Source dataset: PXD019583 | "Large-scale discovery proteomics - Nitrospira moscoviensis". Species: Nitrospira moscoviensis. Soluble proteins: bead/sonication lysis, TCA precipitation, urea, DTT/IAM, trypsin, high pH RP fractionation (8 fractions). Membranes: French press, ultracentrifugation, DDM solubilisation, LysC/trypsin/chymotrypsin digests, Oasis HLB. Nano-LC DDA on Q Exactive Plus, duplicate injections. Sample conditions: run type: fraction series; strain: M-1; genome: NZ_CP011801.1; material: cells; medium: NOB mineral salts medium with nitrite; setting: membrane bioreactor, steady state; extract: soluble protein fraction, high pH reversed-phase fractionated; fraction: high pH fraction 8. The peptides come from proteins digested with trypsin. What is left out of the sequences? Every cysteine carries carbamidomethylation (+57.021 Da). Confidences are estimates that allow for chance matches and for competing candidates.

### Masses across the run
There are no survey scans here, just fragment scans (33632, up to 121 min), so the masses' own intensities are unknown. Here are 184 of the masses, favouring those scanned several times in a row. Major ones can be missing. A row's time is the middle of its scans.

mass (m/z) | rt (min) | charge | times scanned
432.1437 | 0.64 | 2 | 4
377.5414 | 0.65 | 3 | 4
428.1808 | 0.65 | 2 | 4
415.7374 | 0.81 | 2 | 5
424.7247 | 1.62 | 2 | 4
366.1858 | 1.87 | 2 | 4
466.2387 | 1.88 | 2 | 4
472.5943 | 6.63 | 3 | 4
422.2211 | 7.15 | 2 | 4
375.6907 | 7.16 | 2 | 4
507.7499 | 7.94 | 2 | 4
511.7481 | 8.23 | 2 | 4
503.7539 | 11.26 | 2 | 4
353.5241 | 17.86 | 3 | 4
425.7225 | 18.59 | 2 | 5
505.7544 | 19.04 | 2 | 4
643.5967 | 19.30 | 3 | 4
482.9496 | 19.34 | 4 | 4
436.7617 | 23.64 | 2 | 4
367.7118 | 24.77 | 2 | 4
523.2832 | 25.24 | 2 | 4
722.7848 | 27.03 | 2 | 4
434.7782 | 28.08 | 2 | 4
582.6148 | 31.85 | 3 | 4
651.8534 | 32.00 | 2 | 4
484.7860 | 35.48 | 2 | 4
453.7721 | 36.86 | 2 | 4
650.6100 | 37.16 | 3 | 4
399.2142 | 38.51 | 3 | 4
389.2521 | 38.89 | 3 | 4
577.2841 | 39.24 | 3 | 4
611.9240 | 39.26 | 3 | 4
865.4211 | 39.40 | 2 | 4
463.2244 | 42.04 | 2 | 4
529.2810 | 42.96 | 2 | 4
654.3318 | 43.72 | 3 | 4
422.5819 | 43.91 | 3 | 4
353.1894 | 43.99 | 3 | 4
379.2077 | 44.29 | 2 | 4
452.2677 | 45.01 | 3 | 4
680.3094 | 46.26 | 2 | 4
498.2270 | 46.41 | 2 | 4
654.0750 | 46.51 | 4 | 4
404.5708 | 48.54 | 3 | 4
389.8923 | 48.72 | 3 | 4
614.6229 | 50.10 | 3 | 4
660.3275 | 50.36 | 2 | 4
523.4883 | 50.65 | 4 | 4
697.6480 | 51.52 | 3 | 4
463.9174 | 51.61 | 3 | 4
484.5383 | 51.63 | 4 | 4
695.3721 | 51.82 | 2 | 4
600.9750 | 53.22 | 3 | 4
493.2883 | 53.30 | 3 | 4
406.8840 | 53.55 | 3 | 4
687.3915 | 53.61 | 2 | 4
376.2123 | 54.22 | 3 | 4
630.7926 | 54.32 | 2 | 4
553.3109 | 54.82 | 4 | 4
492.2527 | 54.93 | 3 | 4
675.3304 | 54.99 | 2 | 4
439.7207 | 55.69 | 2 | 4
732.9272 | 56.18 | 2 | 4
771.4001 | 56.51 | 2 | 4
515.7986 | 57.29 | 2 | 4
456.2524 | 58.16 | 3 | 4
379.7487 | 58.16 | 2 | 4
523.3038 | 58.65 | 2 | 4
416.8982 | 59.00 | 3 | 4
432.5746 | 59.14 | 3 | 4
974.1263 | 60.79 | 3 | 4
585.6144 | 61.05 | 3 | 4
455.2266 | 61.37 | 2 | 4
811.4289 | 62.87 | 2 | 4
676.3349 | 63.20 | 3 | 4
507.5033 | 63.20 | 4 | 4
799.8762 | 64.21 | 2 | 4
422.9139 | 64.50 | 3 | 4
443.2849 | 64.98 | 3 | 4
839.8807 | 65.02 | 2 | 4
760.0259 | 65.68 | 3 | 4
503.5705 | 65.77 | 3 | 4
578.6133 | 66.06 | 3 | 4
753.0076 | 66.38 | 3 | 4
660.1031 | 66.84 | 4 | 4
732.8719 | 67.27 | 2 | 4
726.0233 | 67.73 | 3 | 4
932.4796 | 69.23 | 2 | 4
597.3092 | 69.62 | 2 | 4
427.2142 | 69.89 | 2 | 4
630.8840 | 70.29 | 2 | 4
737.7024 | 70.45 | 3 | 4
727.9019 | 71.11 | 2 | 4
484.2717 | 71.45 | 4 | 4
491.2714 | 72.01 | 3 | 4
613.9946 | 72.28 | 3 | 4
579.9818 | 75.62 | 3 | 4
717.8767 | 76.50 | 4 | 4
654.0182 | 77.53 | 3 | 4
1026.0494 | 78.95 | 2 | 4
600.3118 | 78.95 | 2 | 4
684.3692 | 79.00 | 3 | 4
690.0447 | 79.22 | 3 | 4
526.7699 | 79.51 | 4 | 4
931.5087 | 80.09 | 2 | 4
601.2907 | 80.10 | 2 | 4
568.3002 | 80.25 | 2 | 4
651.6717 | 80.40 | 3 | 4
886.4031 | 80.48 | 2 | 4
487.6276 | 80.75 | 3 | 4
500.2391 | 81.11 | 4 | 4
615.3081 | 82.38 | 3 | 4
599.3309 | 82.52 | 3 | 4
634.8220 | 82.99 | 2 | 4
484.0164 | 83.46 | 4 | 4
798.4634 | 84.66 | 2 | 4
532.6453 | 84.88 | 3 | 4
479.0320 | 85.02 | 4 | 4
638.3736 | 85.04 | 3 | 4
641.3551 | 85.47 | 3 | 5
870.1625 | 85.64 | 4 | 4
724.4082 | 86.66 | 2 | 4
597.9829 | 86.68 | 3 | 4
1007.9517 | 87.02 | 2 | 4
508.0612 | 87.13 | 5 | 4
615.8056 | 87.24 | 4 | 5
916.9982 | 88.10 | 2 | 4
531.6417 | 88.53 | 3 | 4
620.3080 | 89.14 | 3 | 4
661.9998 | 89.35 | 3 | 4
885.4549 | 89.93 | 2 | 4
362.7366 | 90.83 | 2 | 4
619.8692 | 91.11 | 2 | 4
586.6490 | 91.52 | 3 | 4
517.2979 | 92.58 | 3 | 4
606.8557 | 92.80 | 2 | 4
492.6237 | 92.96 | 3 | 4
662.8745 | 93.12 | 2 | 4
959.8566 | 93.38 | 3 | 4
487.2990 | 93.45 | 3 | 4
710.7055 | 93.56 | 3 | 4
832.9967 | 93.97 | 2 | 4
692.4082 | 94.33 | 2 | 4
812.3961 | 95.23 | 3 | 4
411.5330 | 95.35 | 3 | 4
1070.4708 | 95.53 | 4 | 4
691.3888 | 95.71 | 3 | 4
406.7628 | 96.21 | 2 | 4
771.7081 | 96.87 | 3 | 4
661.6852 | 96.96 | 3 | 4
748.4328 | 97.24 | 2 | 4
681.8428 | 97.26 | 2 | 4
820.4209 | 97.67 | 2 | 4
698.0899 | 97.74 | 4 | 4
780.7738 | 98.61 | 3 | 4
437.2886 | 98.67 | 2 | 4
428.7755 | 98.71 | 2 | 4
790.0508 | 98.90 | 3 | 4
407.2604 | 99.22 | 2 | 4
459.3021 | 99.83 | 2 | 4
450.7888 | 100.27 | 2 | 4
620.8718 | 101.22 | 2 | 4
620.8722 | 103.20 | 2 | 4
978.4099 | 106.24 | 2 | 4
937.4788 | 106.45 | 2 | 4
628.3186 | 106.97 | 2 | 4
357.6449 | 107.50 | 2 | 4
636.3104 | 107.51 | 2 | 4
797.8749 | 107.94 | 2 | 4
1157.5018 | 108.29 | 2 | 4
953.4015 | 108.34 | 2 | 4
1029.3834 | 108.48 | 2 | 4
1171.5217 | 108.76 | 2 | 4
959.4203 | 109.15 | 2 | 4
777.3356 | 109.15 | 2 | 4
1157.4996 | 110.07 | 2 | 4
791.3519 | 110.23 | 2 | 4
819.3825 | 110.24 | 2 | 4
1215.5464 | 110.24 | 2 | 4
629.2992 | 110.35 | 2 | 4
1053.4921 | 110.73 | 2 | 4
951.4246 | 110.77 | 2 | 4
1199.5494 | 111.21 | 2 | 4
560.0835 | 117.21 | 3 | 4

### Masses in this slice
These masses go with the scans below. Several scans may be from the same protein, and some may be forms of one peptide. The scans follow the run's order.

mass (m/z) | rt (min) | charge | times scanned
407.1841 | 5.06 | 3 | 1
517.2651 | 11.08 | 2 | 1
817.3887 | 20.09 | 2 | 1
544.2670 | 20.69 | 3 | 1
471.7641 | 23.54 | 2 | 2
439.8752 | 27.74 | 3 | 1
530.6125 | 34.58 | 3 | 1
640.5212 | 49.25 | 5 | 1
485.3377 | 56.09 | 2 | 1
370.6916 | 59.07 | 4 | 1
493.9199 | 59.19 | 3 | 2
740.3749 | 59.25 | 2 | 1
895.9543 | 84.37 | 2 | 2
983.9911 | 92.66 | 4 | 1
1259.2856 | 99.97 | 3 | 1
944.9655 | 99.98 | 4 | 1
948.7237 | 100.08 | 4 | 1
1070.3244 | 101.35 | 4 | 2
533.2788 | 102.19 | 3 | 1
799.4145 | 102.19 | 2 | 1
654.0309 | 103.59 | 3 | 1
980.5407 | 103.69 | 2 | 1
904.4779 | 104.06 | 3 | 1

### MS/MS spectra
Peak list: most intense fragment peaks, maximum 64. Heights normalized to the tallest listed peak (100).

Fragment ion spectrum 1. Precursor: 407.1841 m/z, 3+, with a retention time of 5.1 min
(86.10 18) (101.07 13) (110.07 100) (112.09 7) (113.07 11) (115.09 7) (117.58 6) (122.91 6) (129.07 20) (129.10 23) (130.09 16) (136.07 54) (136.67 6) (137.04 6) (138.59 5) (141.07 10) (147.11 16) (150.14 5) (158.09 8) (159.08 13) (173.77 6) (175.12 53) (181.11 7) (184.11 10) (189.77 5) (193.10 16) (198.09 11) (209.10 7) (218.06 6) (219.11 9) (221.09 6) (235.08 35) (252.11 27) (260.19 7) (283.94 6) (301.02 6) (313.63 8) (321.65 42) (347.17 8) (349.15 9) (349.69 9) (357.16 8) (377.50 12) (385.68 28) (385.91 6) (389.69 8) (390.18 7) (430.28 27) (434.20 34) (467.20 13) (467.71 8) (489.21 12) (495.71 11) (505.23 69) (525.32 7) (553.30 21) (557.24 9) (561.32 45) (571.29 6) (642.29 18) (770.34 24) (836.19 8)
Explained peaks:
| m/z | ion |
|---|---|
| 101.07 | a2 |
| 110.07 | immonium H |
| 112.09 | immonium R-NH3 |
| 129.07 | b2 |
| 136.07 | immonium Y |
| 141.07 | internal-GT-H2O |
| 158.09 | y1-NH3 |
| 159.08 | internal-GT |
| 175.12 | y1 |
| 181.11 | internal-AH-CO |
| 193.10 | internal-GY-CO |
| 209.10 | internal-AH |
| 221.09 | internal-GY |
| 321.65 | y6 2+ |
| 347.17 | y3 |
| 349.15 | b8-H2O 2+ |
| 385.68 | y8 2+ |
| 434.20 | y4 |
| 467.20 | y9 2+ |
| 489.21 | b6-H2O |
| 505.23 | y5 |
| 642.29 | y6 |
| 770.34 | y8 |
Potential peptides:
1) AGTGYGAHASGDR, 99%

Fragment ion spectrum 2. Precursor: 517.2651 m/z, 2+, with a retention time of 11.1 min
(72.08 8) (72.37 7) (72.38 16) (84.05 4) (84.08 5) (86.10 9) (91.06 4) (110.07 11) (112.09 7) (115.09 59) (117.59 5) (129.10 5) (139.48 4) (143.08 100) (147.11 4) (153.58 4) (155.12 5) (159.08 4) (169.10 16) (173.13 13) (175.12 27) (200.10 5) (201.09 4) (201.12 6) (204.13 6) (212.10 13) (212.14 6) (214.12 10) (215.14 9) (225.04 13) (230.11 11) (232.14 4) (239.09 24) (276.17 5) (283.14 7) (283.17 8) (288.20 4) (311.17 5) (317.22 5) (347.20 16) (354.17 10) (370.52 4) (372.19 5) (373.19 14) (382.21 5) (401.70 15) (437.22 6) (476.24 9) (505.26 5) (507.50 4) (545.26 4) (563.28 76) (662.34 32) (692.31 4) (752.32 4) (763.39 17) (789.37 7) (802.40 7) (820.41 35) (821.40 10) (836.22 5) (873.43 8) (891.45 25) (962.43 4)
Explained peaks:
| m/z | ion |
|---|---|
| 72.08 | immonium V |
| 84.05 | immonium E-H2O |
| 112.09 | immonium R-NH3 |
| 115.09 | a2 |
| 143.08 | b2 |
| 159.08 | internal-GT |
| 173.13 | internal-TV-CO |
| 175.12 | y1 |
| 200.10 | internal-AAG |
| 201.09 | internal-EA |
| 201.12 | internal-TV |
| 212.10 | internal-AGT-H2O |
| 214.12 | b3 |
| 230.11 | internal-AGT |
| 276.17 | y2 |
| 347.20 | y3 |
| 354.17 | b5-H2O |
| 372.19 | b5 |
| 373.19 | y7-H2O 2+ |
| 401.70 | y8-H2O 2+ |
| 437.22 | y9-H2O 2+ |
| 476.24 | y4 |
| 545.26 | y5-H2O |
| 563.28 | y5 |
| 662.34 | y6 |
| 763.39 | y7 |
| 802.40 | y8-H2O |
| 820.41 | y8 |
| 873.43 | y9-H2O |
| 891.45 | y9 |
Potential peptides:
1) AAAGTVSEATR, 99%

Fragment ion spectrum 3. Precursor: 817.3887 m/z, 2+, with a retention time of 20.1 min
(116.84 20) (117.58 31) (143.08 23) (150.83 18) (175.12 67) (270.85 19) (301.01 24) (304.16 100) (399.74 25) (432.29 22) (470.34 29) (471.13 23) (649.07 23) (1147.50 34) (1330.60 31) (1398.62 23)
Explained peaks:
| m/z | ion |
|---|---|
| 143.08 | b2 |
| 175.12 | y1 |
| 304.16 | y2 |
| 1330.60 | b14 |
Potential peptides:
1) AAAGTVSEATRGEEER, 60%

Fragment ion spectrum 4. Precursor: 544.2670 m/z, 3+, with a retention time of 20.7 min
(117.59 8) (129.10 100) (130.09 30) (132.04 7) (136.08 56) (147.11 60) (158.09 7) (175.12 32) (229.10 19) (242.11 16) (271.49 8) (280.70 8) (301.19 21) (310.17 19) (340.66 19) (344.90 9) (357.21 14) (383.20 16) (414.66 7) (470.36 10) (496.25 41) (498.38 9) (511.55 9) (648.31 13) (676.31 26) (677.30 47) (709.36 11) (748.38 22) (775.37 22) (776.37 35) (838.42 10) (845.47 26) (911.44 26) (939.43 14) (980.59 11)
Explained peaks:
| m/z | ion |
|---|---|
| 136.08 | immonium Y |
| 158.09 | a3 |
| 175.12 | y1 |
| 340.66 | b7 2+ |
| 496.25 | y4 |
| 709.36 | y6 |
| 775.37 | b8-H2O |
| 776.37 | b8-NH3 |
| 838.42 | y7 |
Potential peptides:
1) AGGKHNDLENVGYTR, 90%

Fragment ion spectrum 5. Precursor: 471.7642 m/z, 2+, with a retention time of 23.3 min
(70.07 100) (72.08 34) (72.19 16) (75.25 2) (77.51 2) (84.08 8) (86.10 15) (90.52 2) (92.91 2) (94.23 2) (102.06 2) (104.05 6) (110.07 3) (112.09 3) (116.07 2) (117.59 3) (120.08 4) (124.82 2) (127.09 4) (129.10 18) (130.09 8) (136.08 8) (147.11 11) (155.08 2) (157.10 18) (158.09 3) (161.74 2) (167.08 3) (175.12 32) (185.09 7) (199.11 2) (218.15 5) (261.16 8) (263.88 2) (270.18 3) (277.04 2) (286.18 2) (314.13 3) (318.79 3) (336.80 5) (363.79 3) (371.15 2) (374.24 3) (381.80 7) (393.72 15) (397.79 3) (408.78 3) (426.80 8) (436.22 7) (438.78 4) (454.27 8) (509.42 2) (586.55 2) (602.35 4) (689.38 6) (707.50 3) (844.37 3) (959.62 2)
Explained peaks:
| m/z | ion |
|---|---|
| 70.07 | immonium P |
| 72.08 | immonium V |
| 84.08 | immonium K-NH3 |
| 86.10 | immonium L/I |
| 102.06 | immonium E |
| 127.09 | internal-GP-CO |
| 129.10 | a2 |
| 130.09 | y1-NH3 |
| 147.11 | y1 |
| 155.08 | internal-GP |
| 157.10 | b2 |
| 167.08 | internal-PS-H2O |
| 185.09 | internal-PS |
| 261.16 | y2 |
| 314.13 | internal-PSE |
| 371.15 | internal-GPSE |
| 374.24 | y3 |
| 393.72 | y7 2+ |
| 602.35 | y5 |
| 689.38 | y6 |
Potential peptides:
1) VGPSEVINK, 99%

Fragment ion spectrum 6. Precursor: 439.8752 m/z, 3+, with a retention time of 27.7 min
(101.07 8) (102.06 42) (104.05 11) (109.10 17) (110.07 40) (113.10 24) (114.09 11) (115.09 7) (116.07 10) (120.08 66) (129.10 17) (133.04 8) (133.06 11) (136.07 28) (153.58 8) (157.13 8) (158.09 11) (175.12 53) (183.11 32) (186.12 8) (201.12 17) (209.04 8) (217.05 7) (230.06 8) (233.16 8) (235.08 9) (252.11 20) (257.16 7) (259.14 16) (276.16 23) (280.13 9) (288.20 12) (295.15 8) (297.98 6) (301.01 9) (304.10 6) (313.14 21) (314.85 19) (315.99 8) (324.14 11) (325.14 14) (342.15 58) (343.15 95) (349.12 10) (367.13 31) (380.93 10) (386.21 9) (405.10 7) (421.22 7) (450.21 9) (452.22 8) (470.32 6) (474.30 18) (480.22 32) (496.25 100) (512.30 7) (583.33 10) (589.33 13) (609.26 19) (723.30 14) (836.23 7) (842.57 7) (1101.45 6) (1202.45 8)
Explained peaks:
| m/z | ion |
|---|---|
| 102.06 | immonium E |
| 110.07 | immonium H |
| 136.07 | immonium Y |
| 158.09 | y1-NH3 |
| 175.12 | y1 |
| 235.08 | b2-NH3 |
| 252.11 | b2 |
| 259.14 | y2-NH3 |
| 276.16 | y2 |
| 349.12 | b3-H2O |
| 367.13 | b3 |
| 421.22 | y3-H2O |
| 452.22 | a4 |
| 480.22 | b4 |
| 496.25 | y4 |
| 609.26 | b5 |
| 723.30 | b6 |
Potential peptides:
1) HNDLENVGYTR, 99%

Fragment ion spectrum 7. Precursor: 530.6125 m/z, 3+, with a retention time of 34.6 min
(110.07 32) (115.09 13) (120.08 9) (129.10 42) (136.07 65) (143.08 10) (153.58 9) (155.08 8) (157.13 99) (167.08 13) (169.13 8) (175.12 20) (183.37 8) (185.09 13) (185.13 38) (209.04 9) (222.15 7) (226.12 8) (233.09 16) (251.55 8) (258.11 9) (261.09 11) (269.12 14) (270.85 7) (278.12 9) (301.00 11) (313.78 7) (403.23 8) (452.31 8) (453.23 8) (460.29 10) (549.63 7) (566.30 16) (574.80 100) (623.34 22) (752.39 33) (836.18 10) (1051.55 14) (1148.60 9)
Explained peaks:
| m/z | ion |
|---|---|
| 115.09 | internal-AA-CO |
| 136.07 | immonium Y |
| 143.08 | internal-AA |
| 155.08 | internal-PG |
| 157.13 | a2 |
| 175.12 | y1 |
| 185.13 | b2 |
| 258.11 | internal-AAD |
| 269.12 | internal-PGN |
| 460.29 | y4 |
| 566.30 | y10-NH3 2+ |
| 574.80 | y10 2+ |
| 623.34 | y5 |
| 752.39 | y6 |
| 1051.55 | y9 |
| 1148.60 | y10 |
Potential peptides:
1) ALAADPGNKEYLATR, 99%

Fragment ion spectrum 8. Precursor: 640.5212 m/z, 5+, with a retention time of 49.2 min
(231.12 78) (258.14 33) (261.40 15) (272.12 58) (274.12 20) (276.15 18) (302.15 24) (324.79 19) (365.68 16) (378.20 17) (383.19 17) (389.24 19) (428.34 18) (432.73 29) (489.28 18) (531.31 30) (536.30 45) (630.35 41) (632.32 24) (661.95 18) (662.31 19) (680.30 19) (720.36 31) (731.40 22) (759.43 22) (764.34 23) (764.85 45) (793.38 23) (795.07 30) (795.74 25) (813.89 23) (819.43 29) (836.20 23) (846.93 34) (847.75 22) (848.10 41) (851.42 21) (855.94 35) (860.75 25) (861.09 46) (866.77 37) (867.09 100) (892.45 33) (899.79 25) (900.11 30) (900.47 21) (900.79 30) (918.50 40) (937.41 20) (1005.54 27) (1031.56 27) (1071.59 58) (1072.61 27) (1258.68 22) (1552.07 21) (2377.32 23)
Explained peaks:
| m/z | ion |
|---|---|
| 231.12 | b2 |
| 258.14 | y2-H2O |
| 272.12 | internal-AAE |
| 274.12 | internal-MAA |
| 276.15 | y2 |
| 302.15 | b3 |
| 389.24 | y3 |
| 531.31 | y5 |
| 536.30 | y10 2+ |
| 759.43 | y7 |
| 795.07 | y24 3+ |
| 847.75 | y26 3+ |
| 866.77 | y27 3+ |
| 867.09 | y27 3+ iso1 |
| 899.79 | y28 3+ |
| 1071.59 | y10 |
Potential peptides:
1) VMAAEVGGTGGGRPEMAQAGGKDPSKLDAALEK, 90%

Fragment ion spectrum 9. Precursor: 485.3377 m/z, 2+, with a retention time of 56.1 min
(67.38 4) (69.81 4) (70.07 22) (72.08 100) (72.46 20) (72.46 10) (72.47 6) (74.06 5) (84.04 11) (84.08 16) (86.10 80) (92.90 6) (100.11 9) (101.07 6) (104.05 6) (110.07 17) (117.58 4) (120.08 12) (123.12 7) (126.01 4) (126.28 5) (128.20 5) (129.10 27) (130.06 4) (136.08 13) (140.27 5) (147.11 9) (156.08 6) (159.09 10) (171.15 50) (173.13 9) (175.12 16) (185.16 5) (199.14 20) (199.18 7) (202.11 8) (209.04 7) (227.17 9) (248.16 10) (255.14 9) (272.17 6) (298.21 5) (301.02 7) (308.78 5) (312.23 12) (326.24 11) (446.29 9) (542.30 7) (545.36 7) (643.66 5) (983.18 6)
Explained peaks:
| m/z | ion |
|---|---|
| 72.08 | immonium V |
| 74.06 | immonium T |
| 84.08 | immonium K-NH3 |
| 86.10 | immonium L/I |
| 129.10 | y1-H2O |
| 147.11 | y1 |
| 171.15 | a2 |
| 199.14 | b2 |
| 199.18 | internal-LL-CO |
| 227.17 | internal-LL |
| 248.16 | y2 |
| 312.23 | b3 |
| 326.24 | internal-VLL |
| 446.29 | y4 |
| 545.36 | y5 |
Potential peptides:
1) VVLLVVVTK, 99%

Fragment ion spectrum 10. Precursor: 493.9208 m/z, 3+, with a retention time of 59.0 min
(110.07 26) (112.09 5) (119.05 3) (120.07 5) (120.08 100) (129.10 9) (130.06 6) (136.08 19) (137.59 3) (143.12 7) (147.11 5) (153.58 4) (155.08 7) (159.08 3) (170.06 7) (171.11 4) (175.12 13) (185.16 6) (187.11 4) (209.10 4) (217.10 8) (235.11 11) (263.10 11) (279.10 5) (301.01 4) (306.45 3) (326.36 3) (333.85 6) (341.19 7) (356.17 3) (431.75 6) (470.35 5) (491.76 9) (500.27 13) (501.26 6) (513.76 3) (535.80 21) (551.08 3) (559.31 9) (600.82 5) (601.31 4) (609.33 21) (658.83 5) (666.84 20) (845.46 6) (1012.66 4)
Explained peaks:
| m/z | ion |
|---|---|
| 110.07 | immonium H |
| 112.09 | immonium R-NH3 |
| 120.08 | immonium F |
| 175.12 | y1 |
| 209.10 | internal-AH |
| 235.11 | a2 |
| 263.10 | b2 |
| 356.17 | internal-FAH |
| 431.75 | y7 2+ |
| 491.76 | y8-NH3 2+ |
| 500.27 | y8 2+ |
| 535.80 | y9 2+ |
| 559.31 | y5 |
| 600.82 | y10-NH3 2+ |
| 609.33 | y10 2+ |
| 666.84 | y11 2+ |
| 845.46 | y7-NH3 |
Potential peptides:
1) FDFAHFRPLSSR, 99%

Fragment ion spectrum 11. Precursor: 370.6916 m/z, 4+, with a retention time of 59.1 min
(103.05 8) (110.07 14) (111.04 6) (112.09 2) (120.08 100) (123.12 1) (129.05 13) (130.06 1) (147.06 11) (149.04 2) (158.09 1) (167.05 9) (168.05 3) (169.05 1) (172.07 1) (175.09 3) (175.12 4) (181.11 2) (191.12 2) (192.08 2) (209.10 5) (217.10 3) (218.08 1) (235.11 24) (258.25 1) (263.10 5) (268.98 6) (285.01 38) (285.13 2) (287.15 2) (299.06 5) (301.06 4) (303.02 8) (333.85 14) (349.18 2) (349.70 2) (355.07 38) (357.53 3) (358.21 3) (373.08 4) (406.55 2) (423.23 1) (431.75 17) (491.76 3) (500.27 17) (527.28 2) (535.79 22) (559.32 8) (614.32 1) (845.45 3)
Same neutral mass as scan 10, in a different charge state and at about the same time. Recurring here: scan 10's b2, y1, y5, y7 2+, y8 2+ and y9 2+.
Explained peaks:
| m/z | ion |
|---|---|
| 110.07 | immonium H |
| 112.09 | immonium R-NH3 |
| 120.08 | immonium F |
| 158.09 | y1-NH3 |
| 175.12 | y1 |
| 181.11 | internal-AH-CO |
| 209.10 | internal-AH |
| 235.11 | a2 |
| 263.10 | b2 |
| 285.13 | internal-HF |
| 333.85 | y8 3+ |
| 349.18 | y3 |
| 349.70 | y6-NH3 2+ |
| 357.53 | y9 3+ |
| 358.21 | y6 2+ |
| 406.55 | y10 3+ |
| 423.23 | y7-NH3 2+ |
| 431.75 | y7 2+ |
| 491.76 | y8-NH3 2+ |
| 500.27 | y8 2+ |
| 527.28 | y9-NH3 2+ |
| 535.79 | y9 2+ |
| 559.32 | y5 |
| 845.45 | y7-NH3 |
Potential peptides:
1) FDFAHFRPLSSR, 99%

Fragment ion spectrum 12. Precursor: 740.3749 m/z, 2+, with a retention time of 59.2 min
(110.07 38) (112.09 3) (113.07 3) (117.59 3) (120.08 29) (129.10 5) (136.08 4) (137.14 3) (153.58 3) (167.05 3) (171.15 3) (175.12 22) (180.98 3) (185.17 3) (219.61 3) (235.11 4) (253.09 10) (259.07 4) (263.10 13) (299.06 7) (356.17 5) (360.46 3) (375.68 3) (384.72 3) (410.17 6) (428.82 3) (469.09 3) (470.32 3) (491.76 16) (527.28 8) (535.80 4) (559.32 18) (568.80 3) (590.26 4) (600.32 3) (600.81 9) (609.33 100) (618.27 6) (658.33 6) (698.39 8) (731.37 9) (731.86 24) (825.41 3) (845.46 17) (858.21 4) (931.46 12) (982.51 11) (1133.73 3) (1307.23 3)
Same neutral mass as scan 11, at another charge and at about the same time. Shared peaks include that scan's b2, y1, y5 and y9 2+.
Explained peaks:
| m/z | ion |
|---|---|
| 110.07 | immonium H |
| 112.09 | immonium R-NH3 |
| 120.08 | immonium F |
| 175.12 | y1 |
| 235.11 | a2 |
| 263.10 | b2 |
| 356.17 | internal-FAH |
| 410.17 | b3 |
| 491.76 | y8-NH3 2+ |
| 527.28 | y9-NH3 2+ |
| 535.80 | y9 2+ |
| 559.32 | y5 |
| 600.32 | y10-H2O 2+ |
| 600.81 | y10-NH3 2+ |
| 609.33 | y10 2+ |
| 618.27 | b5 |
| 658.33 | y11-NH3 2+ |
| 698.39 | y6-NH3 |
| 731.37 | precursor-H2O 2+ |
| 731.86 | precursor-NH3 2+ |
| 845.46 | y7-NH3 |
| 982.51 | y8-NH3 |
Potential peptides:
1) FDFAHFRPLSSR, 90%

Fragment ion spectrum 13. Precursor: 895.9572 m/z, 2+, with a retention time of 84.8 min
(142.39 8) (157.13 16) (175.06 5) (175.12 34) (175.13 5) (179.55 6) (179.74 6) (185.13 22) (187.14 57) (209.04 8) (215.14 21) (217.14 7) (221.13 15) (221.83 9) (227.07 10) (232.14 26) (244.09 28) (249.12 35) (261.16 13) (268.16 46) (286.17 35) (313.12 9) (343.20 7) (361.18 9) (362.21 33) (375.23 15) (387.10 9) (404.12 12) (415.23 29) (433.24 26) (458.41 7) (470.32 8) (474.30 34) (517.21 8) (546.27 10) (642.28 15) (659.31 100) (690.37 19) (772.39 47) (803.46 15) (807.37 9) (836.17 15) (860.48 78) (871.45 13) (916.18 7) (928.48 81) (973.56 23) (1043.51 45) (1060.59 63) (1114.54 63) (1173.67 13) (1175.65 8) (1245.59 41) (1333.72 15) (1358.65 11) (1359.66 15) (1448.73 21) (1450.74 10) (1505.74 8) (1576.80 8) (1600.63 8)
Explained peaks:
| m/z | ion |
|---|---|
| 157.13 | a2 |
| 175.12 | y1 |
| 185.13 | b2 |
| 187.14 | internal-IT-CO |
| 215.14 | internal-IT |
| 221.13 | internal-TF-CO |
| 232.14 | y2 |
| 244.09 | internal-NE |
| 249.12 | internal-TF |
| 261.16 | internal-FL |
| 268.16 | b3-H2O |
| 286.17 | b3 |
| 361.18 | y3 |
| 362.21 | internal-ITF |
| 415.23 | b4-H2O |
| 433.24 | b4 |
| 642.28 | y6-NH3 |
| 659.31 | y6 |
| 772.39 | y7 |
| 871.45 | y8 |
| 928.48 | y9 |
| 1043.51 | y10 |
| 1114.54 | y11 |
| 1245.59 | y12 |
| 1358.65 | y13 |
| 1359.66 | y13 iso1 |
| 1505.74 | y14 |
Potential peptides:
1) AITFLMADGVLPSNEGR, 99%

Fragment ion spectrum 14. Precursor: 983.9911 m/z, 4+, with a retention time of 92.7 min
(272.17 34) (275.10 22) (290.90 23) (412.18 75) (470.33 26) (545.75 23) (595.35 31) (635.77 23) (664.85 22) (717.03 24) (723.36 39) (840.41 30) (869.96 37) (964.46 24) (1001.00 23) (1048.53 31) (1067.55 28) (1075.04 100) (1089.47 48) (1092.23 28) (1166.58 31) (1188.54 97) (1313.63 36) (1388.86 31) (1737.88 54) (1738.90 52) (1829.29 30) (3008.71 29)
Explained peaks:
| m/z | ion |
|---|---|
| 412.18 | a3 |
| 595.35 | internal-PSSPLI |
| 717.03 | y19 3+ |
| 1075.04 | y19 2+ |
| 1089.47 | b9 |
| 1188.54 | b10 |
| 1313.63 | y11 |
| 1737.88 | y32-NH3 2+ |
Potential peptides:
1) YFEQQGHQAVPSSPLIPQADPTLLFTNAGMNQFKR isolated at M+2, 60%

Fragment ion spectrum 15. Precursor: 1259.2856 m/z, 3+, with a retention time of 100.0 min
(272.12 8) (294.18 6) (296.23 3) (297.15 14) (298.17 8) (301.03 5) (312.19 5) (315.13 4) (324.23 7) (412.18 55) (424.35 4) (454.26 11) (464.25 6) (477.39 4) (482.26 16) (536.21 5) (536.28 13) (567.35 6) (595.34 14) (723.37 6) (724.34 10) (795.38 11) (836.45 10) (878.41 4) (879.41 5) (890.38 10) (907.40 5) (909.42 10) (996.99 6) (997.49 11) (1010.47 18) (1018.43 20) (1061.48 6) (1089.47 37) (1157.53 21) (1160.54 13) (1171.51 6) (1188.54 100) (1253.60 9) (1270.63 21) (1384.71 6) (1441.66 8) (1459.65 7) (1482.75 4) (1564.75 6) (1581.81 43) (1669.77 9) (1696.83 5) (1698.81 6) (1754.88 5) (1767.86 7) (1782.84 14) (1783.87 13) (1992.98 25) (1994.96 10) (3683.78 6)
Explained peaks:
| m/z | ion |
|---|---|
| 272.12 | internal-PSS |
| 294.18 | y2 |
| 297.15 | internal-PQA |
| 298.17 | internal-SPL |
| 312.19 | internal-PTL |
| 315.13 | internal-QAD |
| 324.23 | internal-PLI |
| 412.18 | a3 |
| 482.26 | internal-PSSPL |
| 536.28 | y4 |
| 595.34 | internal-PSSPLI |
| 724.34 | y6 |
| 795.38 | y7 |
| 890.38 | b7 |
| 909.42 | y8 |
| 996.99 | y18 2+ |
| 997.49 | y18 2+ iso1 |
| 1010.47 | y9 |
| 1018.43 | b8 |
| 1061.48 | a9 |
| 1089.47 | b9 |
| 1157.53 | y10 |
| 1160.54 | a10 |
| 1171.51 | b10-NH3 |
| 1188.54 | b10 |
| 1253.60 | y11-NH3 |
| 1270.63 | y11 |
| 1441.66 | b13-H2O |
| 1459.65 | b13 |
| 1581.81 | y14 |
| 1669.77 | b15 |
| 1696.83 | y15 |
| 1767.86 | y16 |
| 1992.98 | y18 |
Potential peptides:
1) YFEQQGHQAVPSSPLIPQADPTLLFTNAGMNQFK isolated at M+1, 99%

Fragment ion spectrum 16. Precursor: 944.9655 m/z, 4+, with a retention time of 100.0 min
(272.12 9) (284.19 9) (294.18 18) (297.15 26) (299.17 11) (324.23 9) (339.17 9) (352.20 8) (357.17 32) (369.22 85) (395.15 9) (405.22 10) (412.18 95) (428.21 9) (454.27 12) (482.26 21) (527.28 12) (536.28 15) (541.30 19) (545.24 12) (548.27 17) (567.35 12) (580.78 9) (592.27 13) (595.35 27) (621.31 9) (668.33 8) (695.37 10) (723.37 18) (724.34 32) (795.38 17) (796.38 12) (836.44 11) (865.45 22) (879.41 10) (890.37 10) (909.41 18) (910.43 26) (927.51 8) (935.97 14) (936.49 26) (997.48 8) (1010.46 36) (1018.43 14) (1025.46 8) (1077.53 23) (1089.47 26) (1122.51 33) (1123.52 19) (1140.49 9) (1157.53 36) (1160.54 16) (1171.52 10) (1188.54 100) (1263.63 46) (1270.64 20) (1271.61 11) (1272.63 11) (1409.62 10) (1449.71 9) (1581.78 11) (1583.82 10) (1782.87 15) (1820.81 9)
Explained peaks:
| m/z | ion |
|---|---|
| 272.12 | internal-PSS |
| 294.18 | y2 |
| 297.15 | internal-PQA |
| 299.17 | internal-QAV |
| 324.23 | internal-PLI |
| 405.22 | y3-NH3 |
| 412.18 | a3 |
| 482.26 | internal-PSSPL |
| 536.28 | y4 |
| 545.24 | b9 2+ |
| 724.34 | y6 |
| 795.38 | y7 |
| 890.37 | b7 |
| 909.41 | y8 |
| 1010.46 | y9 |
| 1018.43 | b8 |
| 1089.47 | b9 |
| 1140.49 | y10-NH3 |
| 1157.53 | y10 |
| 1160.54 | a10 |
| 1171.52 | b10-NH3 |
| 1188.54 | b10 |
| 1270.64 | y11 |
| 1581.78 | y14 |
| 1782.87 | b16 |
Potential peptides:
1) YFEQQGHQAVPSSPLIPQADPTLLFTNAGMNQFK isolated at M+2, 65%
2) YFEQQGHQAVPSSPLIPQ[Deamidated]ADPTLLFTNAGMNQFK isolated at M+1, 25%
The 1 Da shift has two readings: isotope or deamidation.

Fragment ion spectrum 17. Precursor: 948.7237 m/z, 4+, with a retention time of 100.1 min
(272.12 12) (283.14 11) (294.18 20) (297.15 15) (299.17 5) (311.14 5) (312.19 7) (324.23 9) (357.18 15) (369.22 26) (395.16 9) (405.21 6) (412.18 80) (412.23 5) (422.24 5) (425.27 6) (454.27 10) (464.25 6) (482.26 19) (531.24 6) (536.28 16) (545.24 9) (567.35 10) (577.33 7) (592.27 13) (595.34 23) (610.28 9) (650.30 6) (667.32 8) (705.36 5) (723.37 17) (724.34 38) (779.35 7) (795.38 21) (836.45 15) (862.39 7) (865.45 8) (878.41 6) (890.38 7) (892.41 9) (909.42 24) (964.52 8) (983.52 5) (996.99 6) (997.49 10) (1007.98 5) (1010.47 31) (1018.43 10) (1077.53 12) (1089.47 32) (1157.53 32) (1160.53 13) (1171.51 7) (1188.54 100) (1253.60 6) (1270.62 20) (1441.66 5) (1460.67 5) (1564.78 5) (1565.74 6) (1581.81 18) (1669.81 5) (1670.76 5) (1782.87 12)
Explained peaks:
| m/z | ion |
|---|---|
| 272.12 | internal-PSS |
| 283.14 | a2 |
| 294.18 | y2 |
| 299.17 | internal-QAV |
| 311.14 | b2 |
| 312.19 | internal-PTL |
| 324.23 | internal-PLI |
| 405.21 | y3-NH3 |
| 412.18 | a3 |
| 422.24 | y3 |
| 425.27 | internal-PTLL |
| 482.26 | internal-PSSPL |
| 536.28 | y4 |
| 545.24 | b9 2+ |
| 595.34 | internal-PSSPLI |
| 650.30 | y5-NH3 |
| 667.32 | y5 |
| 724.34 | y6 |
| 795.38 | y7 |
| 890.38 | b7 |
| 892.41 | y8-NH3 |
| 909.42 | y8 |
| 1010.47 | y9 |
| 1018.43 | b8 |
| 1089.47 | b9 |
| 1157.53 | y10 |
| 1171.51 | b10-NH3 |
| 1188.54 | b10 |
| 1253.60 | y11-NH3 |
| 1270.62 | y11 |
| 1441.66 | b13-H2O |
| 1564.78 | y14-NH3 |
| 1581.81 | y14 |
| 1669.81 | b15 |
| 1782.87 | b16 |
Potential peptides:
1) YFEQQGHQAVPSSPLIP[Oxidation]QADPTLLFTNAGMNQFK isolated at M+1, 35%
2) YFEQQGHQAVPSSP[Oxidation]LIPQADPTLLFTNAGMNQFK isolated at M+1, 35%
3) YFEQQGHQAVP[Oxidation]SSPLIPQADPTLLFTNAGMNQFK isolated at M+1, 15%
Same sequence; the site is what is uncertain.

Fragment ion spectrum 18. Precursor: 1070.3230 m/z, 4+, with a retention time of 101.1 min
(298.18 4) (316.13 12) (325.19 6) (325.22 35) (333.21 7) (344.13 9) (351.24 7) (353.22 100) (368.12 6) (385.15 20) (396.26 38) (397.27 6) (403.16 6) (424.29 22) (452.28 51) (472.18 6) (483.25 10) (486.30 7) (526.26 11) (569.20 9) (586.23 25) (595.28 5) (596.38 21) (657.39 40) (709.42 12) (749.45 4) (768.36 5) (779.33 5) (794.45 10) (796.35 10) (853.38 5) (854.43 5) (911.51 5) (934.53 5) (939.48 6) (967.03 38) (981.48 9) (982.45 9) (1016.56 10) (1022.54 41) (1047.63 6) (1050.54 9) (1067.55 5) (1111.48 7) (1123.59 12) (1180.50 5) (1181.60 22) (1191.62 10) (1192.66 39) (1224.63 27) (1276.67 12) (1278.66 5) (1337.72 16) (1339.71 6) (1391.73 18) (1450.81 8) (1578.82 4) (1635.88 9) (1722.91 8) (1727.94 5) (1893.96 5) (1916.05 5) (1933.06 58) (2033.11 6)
Explained peaks: -
Potential peptides: unidentified

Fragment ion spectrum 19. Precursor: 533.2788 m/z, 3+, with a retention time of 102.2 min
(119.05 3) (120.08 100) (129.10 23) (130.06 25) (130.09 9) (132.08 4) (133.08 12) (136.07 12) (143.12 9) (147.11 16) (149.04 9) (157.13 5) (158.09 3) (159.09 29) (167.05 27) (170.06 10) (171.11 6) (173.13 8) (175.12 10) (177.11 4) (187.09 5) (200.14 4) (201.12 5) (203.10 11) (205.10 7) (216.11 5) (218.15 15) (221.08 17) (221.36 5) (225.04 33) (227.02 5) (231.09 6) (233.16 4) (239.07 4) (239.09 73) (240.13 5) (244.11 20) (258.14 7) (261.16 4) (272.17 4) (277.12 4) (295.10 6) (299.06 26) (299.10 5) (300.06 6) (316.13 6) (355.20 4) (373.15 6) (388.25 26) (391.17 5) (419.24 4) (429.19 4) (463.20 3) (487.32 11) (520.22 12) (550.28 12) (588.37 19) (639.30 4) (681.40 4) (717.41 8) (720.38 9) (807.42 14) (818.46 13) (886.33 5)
Explained peaks:
| m/z | ion |
|---|---|
| 120.08 | immonium F |
| 129.10 | y1-H2O |
| 130.09 | y1-NH3 |
| 147.11 | y1 |
| 159.09 | immonium W |
| 187.09 | b2-H2O |
| 200.14 | y2-H2O |
| 201.12 | y2-NH3 |
| 205.10 | b2 |
| 218.15 | y2 |
| 240.13 | internal-TVG-H2O |
| 258.14 | internal-TVG |
| 373.15 | internal-GWE |
| 388.25 | y4 |
| 391.17 | b3 |
| 463.20 | internal-WEF |
| 487.32 | y5 |
| 520.22 | b4 |
| 588.37 | y6 |
| 717.41 | y7 |
| 818.46 | y8 |
Potential peptides:
1) FGWEFLTETVGLAK, 99%

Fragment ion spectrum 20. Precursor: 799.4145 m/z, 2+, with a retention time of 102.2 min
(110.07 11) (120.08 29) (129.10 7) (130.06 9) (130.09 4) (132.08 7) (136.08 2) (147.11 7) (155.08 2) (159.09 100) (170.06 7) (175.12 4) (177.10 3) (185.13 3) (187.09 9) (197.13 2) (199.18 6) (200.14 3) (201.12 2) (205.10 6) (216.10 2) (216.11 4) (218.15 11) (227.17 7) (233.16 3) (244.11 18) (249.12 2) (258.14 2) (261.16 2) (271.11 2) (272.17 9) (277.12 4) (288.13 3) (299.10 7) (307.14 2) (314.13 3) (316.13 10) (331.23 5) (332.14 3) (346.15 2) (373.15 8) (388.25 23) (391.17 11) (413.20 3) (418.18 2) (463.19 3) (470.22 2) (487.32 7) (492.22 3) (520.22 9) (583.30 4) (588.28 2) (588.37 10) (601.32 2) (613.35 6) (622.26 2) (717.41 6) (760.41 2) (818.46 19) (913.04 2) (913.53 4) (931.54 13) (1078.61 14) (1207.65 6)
Same neutral mass as scan 19, at another charge and at about the same time. Shared peaks include scan 19's b4, y1, y2, y4, y5, y6, y7 and y8.
Explained peaks:
| m/z | ion |
|---|---|
| 120.08 | immonium F |
| 129.10 | y1-H2O |
| 130.09 | y1-NH3 |
| 147.11 | y1 |
| 159.09 | immonium W |
| 177.10 | a2 |
| 185.13 | internal-LA |
| 187.09 | b2-H2O |
| 200.14 | y2-H2O |
| 201.12 | y2-NH3 |
| 205.10 | b2 |
| 216.11 | internal-GW-CO |
| 218.15 | y2 |
| 233.16 | internal-FL-CO |
| 244.11 | internal-GW |
| 249.12 | internal-EF-CO |
| 258.14 | internal-TVG |
| 261.16 | internal-FL |
| 277.12 | internal-EF |
| 288.13 | internal-WE-CO |
| 314.13 | internal-TET-H2O |
| 316.13 | internal-WE |
| 331.23 | y3 |
| 332.14 | internal-TET |
| 373.15 | internal-GWE |
| 388.25 | y4 |
| 391.17 | b3 |
| 463.19 | internal-WEF |
| 487.32 | y5 |
| 492.22 | a4 |
| 520.22 | b4 |
| 588.37 | y6 |
| 717.41 | y7 |
| 818.46 | y8 |
| 913.53 | y9-H2O |
| 931.54 | y9 |
| 1078.61 | y10 |
| 1207.65 | y11 |
Potential peptides:
1) FGWEFLTETVGLAK, 99%

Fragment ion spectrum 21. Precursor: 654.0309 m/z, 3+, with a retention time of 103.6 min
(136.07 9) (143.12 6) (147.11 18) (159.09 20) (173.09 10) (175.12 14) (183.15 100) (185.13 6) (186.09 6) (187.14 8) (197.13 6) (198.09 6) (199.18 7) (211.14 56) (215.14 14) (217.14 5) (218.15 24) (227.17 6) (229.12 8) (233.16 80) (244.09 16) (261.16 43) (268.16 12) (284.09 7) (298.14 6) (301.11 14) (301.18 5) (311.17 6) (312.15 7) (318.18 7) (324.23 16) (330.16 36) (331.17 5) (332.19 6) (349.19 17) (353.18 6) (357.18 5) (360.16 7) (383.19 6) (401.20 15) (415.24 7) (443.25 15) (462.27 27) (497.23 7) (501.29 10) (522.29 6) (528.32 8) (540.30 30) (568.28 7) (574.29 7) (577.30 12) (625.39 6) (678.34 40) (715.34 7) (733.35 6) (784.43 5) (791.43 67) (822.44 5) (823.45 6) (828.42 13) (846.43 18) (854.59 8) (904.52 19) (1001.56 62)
Explained peaks:
| m/z | ion |
|---|---|
| 147.11 | y1 |
| 173.09 | internal-AT |
| 183.15 | internal-LP-CO |
| 185.13 | internal-IA |
| 186.09 | internal-QG |
| 187.14 | internal-TL-CO |
| 197.13 | internal-TL-H2O |
| 199.18 | internal-IL-CO |
| 211.14 | internal-LP |
| 215.14 | internal-TL |
| 218.15 | y2 |
| 227.17 | internal-IL |
| 229.12 | internal-LD |
| 233.16 | a2 |
| 244.09 | internal-DQ |
| 261.16 | b2 |
| 268.16 | internal-GLP |
| 301.11 | internal-DQG |
| 312.15 | internal-TLD-H2O |
| 324.23 | internal-LPI |
| 330.16 | internal-TLD |
| 332.19 | b3 |
| 349.19 | y3 |
| 360.16 | internal-DLM |
| 401.20 | internal-ATLD |
| 443.25 | internal-ILTD |
| 462.27 | y4 |
| 501.29 | y9 2+ |
| 528.32 | b5-H2O |
| 540.30 | internal-PILTD |
| 577.30 | y5 |
| 678.34 | y6 |
| 791.43 | y7 |
| 828.42 | b8-H2O |
| 846.43 | b8 |
| 904.52 | y8 |
| 1001.56 | y9 |
Potential peptides:
1) FIATLDQGLPILTDLMAK, 99%

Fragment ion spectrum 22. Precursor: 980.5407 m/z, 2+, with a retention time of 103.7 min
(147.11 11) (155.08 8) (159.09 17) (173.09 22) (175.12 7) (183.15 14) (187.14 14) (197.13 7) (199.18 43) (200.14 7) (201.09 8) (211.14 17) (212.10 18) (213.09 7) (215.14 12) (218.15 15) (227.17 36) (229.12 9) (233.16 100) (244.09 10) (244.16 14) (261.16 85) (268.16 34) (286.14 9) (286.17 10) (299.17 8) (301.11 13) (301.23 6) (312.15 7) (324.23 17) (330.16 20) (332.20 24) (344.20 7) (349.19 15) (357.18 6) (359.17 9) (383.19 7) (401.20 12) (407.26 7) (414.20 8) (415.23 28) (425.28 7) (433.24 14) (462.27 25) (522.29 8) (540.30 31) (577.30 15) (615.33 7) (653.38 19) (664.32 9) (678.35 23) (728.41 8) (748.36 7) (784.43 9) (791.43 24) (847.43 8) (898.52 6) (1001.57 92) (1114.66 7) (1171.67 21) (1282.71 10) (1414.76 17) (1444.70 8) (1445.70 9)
The same neutral mass as scan 21, at another charge and at about the same time. Recurring here: scan 21's y1, y2, y3, y4, y5, y6, y7 and y9.
Explained peaks:
| m/z | ion |
|---|---|
| 147.11 | y1 |
| 155.08 | internal-AT-H2O |
| 173.09 | internal-AT |
| 183.15 | internal-LP-CO |
| 187.14 | internal-TL-CO |
| 197.13 | internal-TL-H2O |
| 199.18 | internal-IL-CO |
| 200.14 | y2-H2O |
| 211.14 | internal-LP |
| 215.14 | internal-TL |
| 218.15 | y2 |
| 227.17 | internal-IL |
| 229.12 | internal-LD |
| 233.16 | a2 |
| 244.09 | internal-DQ |
| 261.16 | b2 |
| 268.16 | internal-GLP |
| 286.17 | internal-IAT |
| 299.17 | internal-QGL |
| 301.11 | internal-DQG |
| 312.15 | internal-TLD-H2O |
| 324.23 | internal-LPI |
| 330.16 | internal-TLD |
| 332.20 | b3 |
| 349.19 | y3 |
| 357.18 | internal-LDQ |
| 401.20 | internal-ATLD |
| 414.20 | internal-LDQG |
| 415.23 | b4-H2O |
| 433.24 | b4 |
| 462.27 | y4 |
| 540.30 | internal-PILTD |
| 577.30 | y5 |
| 653.38 | internal-PILTDL |
| 678.35 | y6 |
| 791.43 | y7 |
| 1001.57 | y9 |
| 1114.66 | y10 |
| 1171.67 | y11 |
| 1282.71 | y12-NH3 |
| 1414.76 | y13 |
Potential peptides:
1) FIATLDQGLPILTDLMAK, 99%

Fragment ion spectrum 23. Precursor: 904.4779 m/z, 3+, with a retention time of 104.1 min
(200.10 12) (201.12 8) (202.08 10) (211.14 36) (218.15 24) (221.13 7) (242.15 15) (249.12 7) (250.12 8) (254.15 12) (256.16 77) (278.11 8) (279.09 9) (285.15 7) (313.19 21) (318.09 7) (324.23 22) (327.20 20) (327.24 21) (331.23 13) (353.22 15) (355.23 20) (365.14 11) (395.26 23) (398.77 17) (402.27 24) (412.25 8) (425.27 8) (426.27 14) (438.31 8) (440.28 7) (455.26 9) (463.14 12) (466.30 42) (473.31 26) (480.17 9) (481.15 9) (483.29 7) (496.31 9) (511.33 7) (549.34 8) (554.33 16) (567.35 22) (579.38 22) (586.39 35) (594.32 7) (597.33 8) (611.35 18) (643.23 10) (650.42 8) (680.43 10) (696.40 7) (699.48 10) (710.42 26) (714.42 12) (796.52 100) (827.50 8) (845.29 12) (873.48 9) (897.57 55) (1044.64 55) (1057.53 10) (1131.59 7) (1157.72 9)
Explained peaks:
| m/z | ion |
|---|---|
| 200.10 | internal-AQ |
| 201.12 | y2-NH3 |
| 202.08 | internal-SN |
| 211.14 | internal-PI |
| 218.15 | y2 |
| 221.13 | internal-FT-CO |
| 242.15 | internal-AAV |
| 249.12 | internal-FT |
| 250.12 | internal-NY-CO |
| 256.16 | b3 |
| 278.11 | internal-NY |
| 279.09 | internal-YD |
| 285.15 | internal-QGV |
| 313.19 | internal-AAVA |
| 318.09 | internal-DSD |
| 324.23 | internal-PIL |
| 327.20 | internal-AAIA |
| 327.24 | a4 |
| 331.23 | y3 |
| 355.23 | b4 |
| 365.14 | internal-YSN |
| 395.26 | internal-PILA |
| 398.77 | y8 2+ |
| 402.27 | y4 |
| 425.27 | internal-TPIL |
| 426.27 | b5 |
| 440.28 | y9-H2O 2+ |
| 466.30 | internal-PILAA |
| 473.31 | y5 |
| 480.17 | internal-SNYD |
| 481.15 | internal-YDSD |
| 554.33 | b6 |
| 579.38 | internal-PILAAI |
| 586.39 | y6 |
| 594.32 | b7-NH3 |
| 611.35 | b7 |
| 699.48 | y7 |
| 710.42 | b8 |
| 796.52 | y8 |
| 873.48 | b9 |
| 897.57 | y9 |
| 1044.64 | y10 |
| 1057.53 | b11-NH3 |
| 1157.72 | y11 |
Potential peptides:
1) LAAVAQGVYSNYDSDLFTPILAAIAK, 99%

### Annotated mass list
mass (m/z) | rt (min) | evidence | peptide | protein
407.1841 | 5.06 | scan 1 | AGTGYGAHASGDR | alaS
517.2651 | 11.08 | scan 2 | AAAGTVSEATR | alaS
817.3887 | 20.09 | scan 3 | AAAGTVSEATRGEEER (uncertain) | alaS, if the peptide is right
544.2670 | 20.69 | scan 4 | AGGKHNDLENVGYTR | alaS
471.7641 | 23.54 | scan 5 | VGPSEVINK | alaS
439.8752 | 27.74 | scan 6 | HNDLENVGYTR | alaS
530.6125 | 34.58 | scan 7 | ALAADPGNKEYLATR | Sulfatase-modifying factor enzyme-like domain-containing protein (A0A0K2G7I8)
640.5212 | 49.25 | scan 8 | VMAAEVGGTGGGRPEMAQAGGKDPSKLDAALEK | alaS
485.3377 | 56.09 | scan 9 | VVLLVVVTK | alaS
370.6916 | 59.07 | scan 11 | FDFAHFRPLSSR | alaS
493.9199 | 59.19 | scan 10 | FDFAHFRPLSSR | alaS
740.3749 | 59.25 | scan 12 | FDFAHFRPLSSR | alaS
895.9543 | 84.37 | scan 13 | AITFLMADGVLPSNEGR | alaS
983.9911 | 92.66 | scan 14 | YFEQQGHQAVPSSPLIPQADPTLLFTNAGMNQFKR isolated at M+2 (uncertain) | alaS, if the peptide is right
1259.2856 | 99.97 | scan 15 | YFEQQGHQAVPSSPLIPQADPTLLFTNAGMNQFK isolated at M+1 | alaS
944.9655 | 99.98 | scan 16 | YFEQQGHQAVPSSPLIPQADPTLLFTNAGMNQFK isolated at M+2 (uncertain) | alaS
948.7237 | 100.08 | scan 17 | YFEQQGHQAVPSSPLIP[Oxidation]QADPTLLFTNAGMNQFK isolated at M+1 (site uncertain) | alaS
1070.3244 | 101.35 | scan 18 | unknown | -
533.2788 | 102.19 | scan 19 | FGWEFLTETVGLAK | alaS
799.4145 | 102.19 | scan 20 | FGWEFLTETVGLAK | alaS
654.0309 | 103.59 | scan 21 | FIATLDQGLPILTDLMAK | alaS
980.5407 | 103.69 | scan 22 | FIATLDQGLPILTDLMAK | alaS
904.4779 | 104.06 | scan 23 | LAAVAQGVYSNYDSDLFTPILAAIAK | alaS

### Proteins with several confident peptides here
- Scans 1, 2, 4, 5, 6, 8, 9, 10, 11, 12, 13, 15, 16, 17, 19, 20, 21, 22 and 23: 13 peptides of Alanine--tRNA ligase (alaS, A0A0K2GD80). These scans cover residues 15-48, 71-85, 110-123, 232-257, 259-271, 282-298, 343-353, 359-376, 597-608, 724-732, 812-820 and 834-866 of its 877 residues. Scans 3 and 14 may belong here too.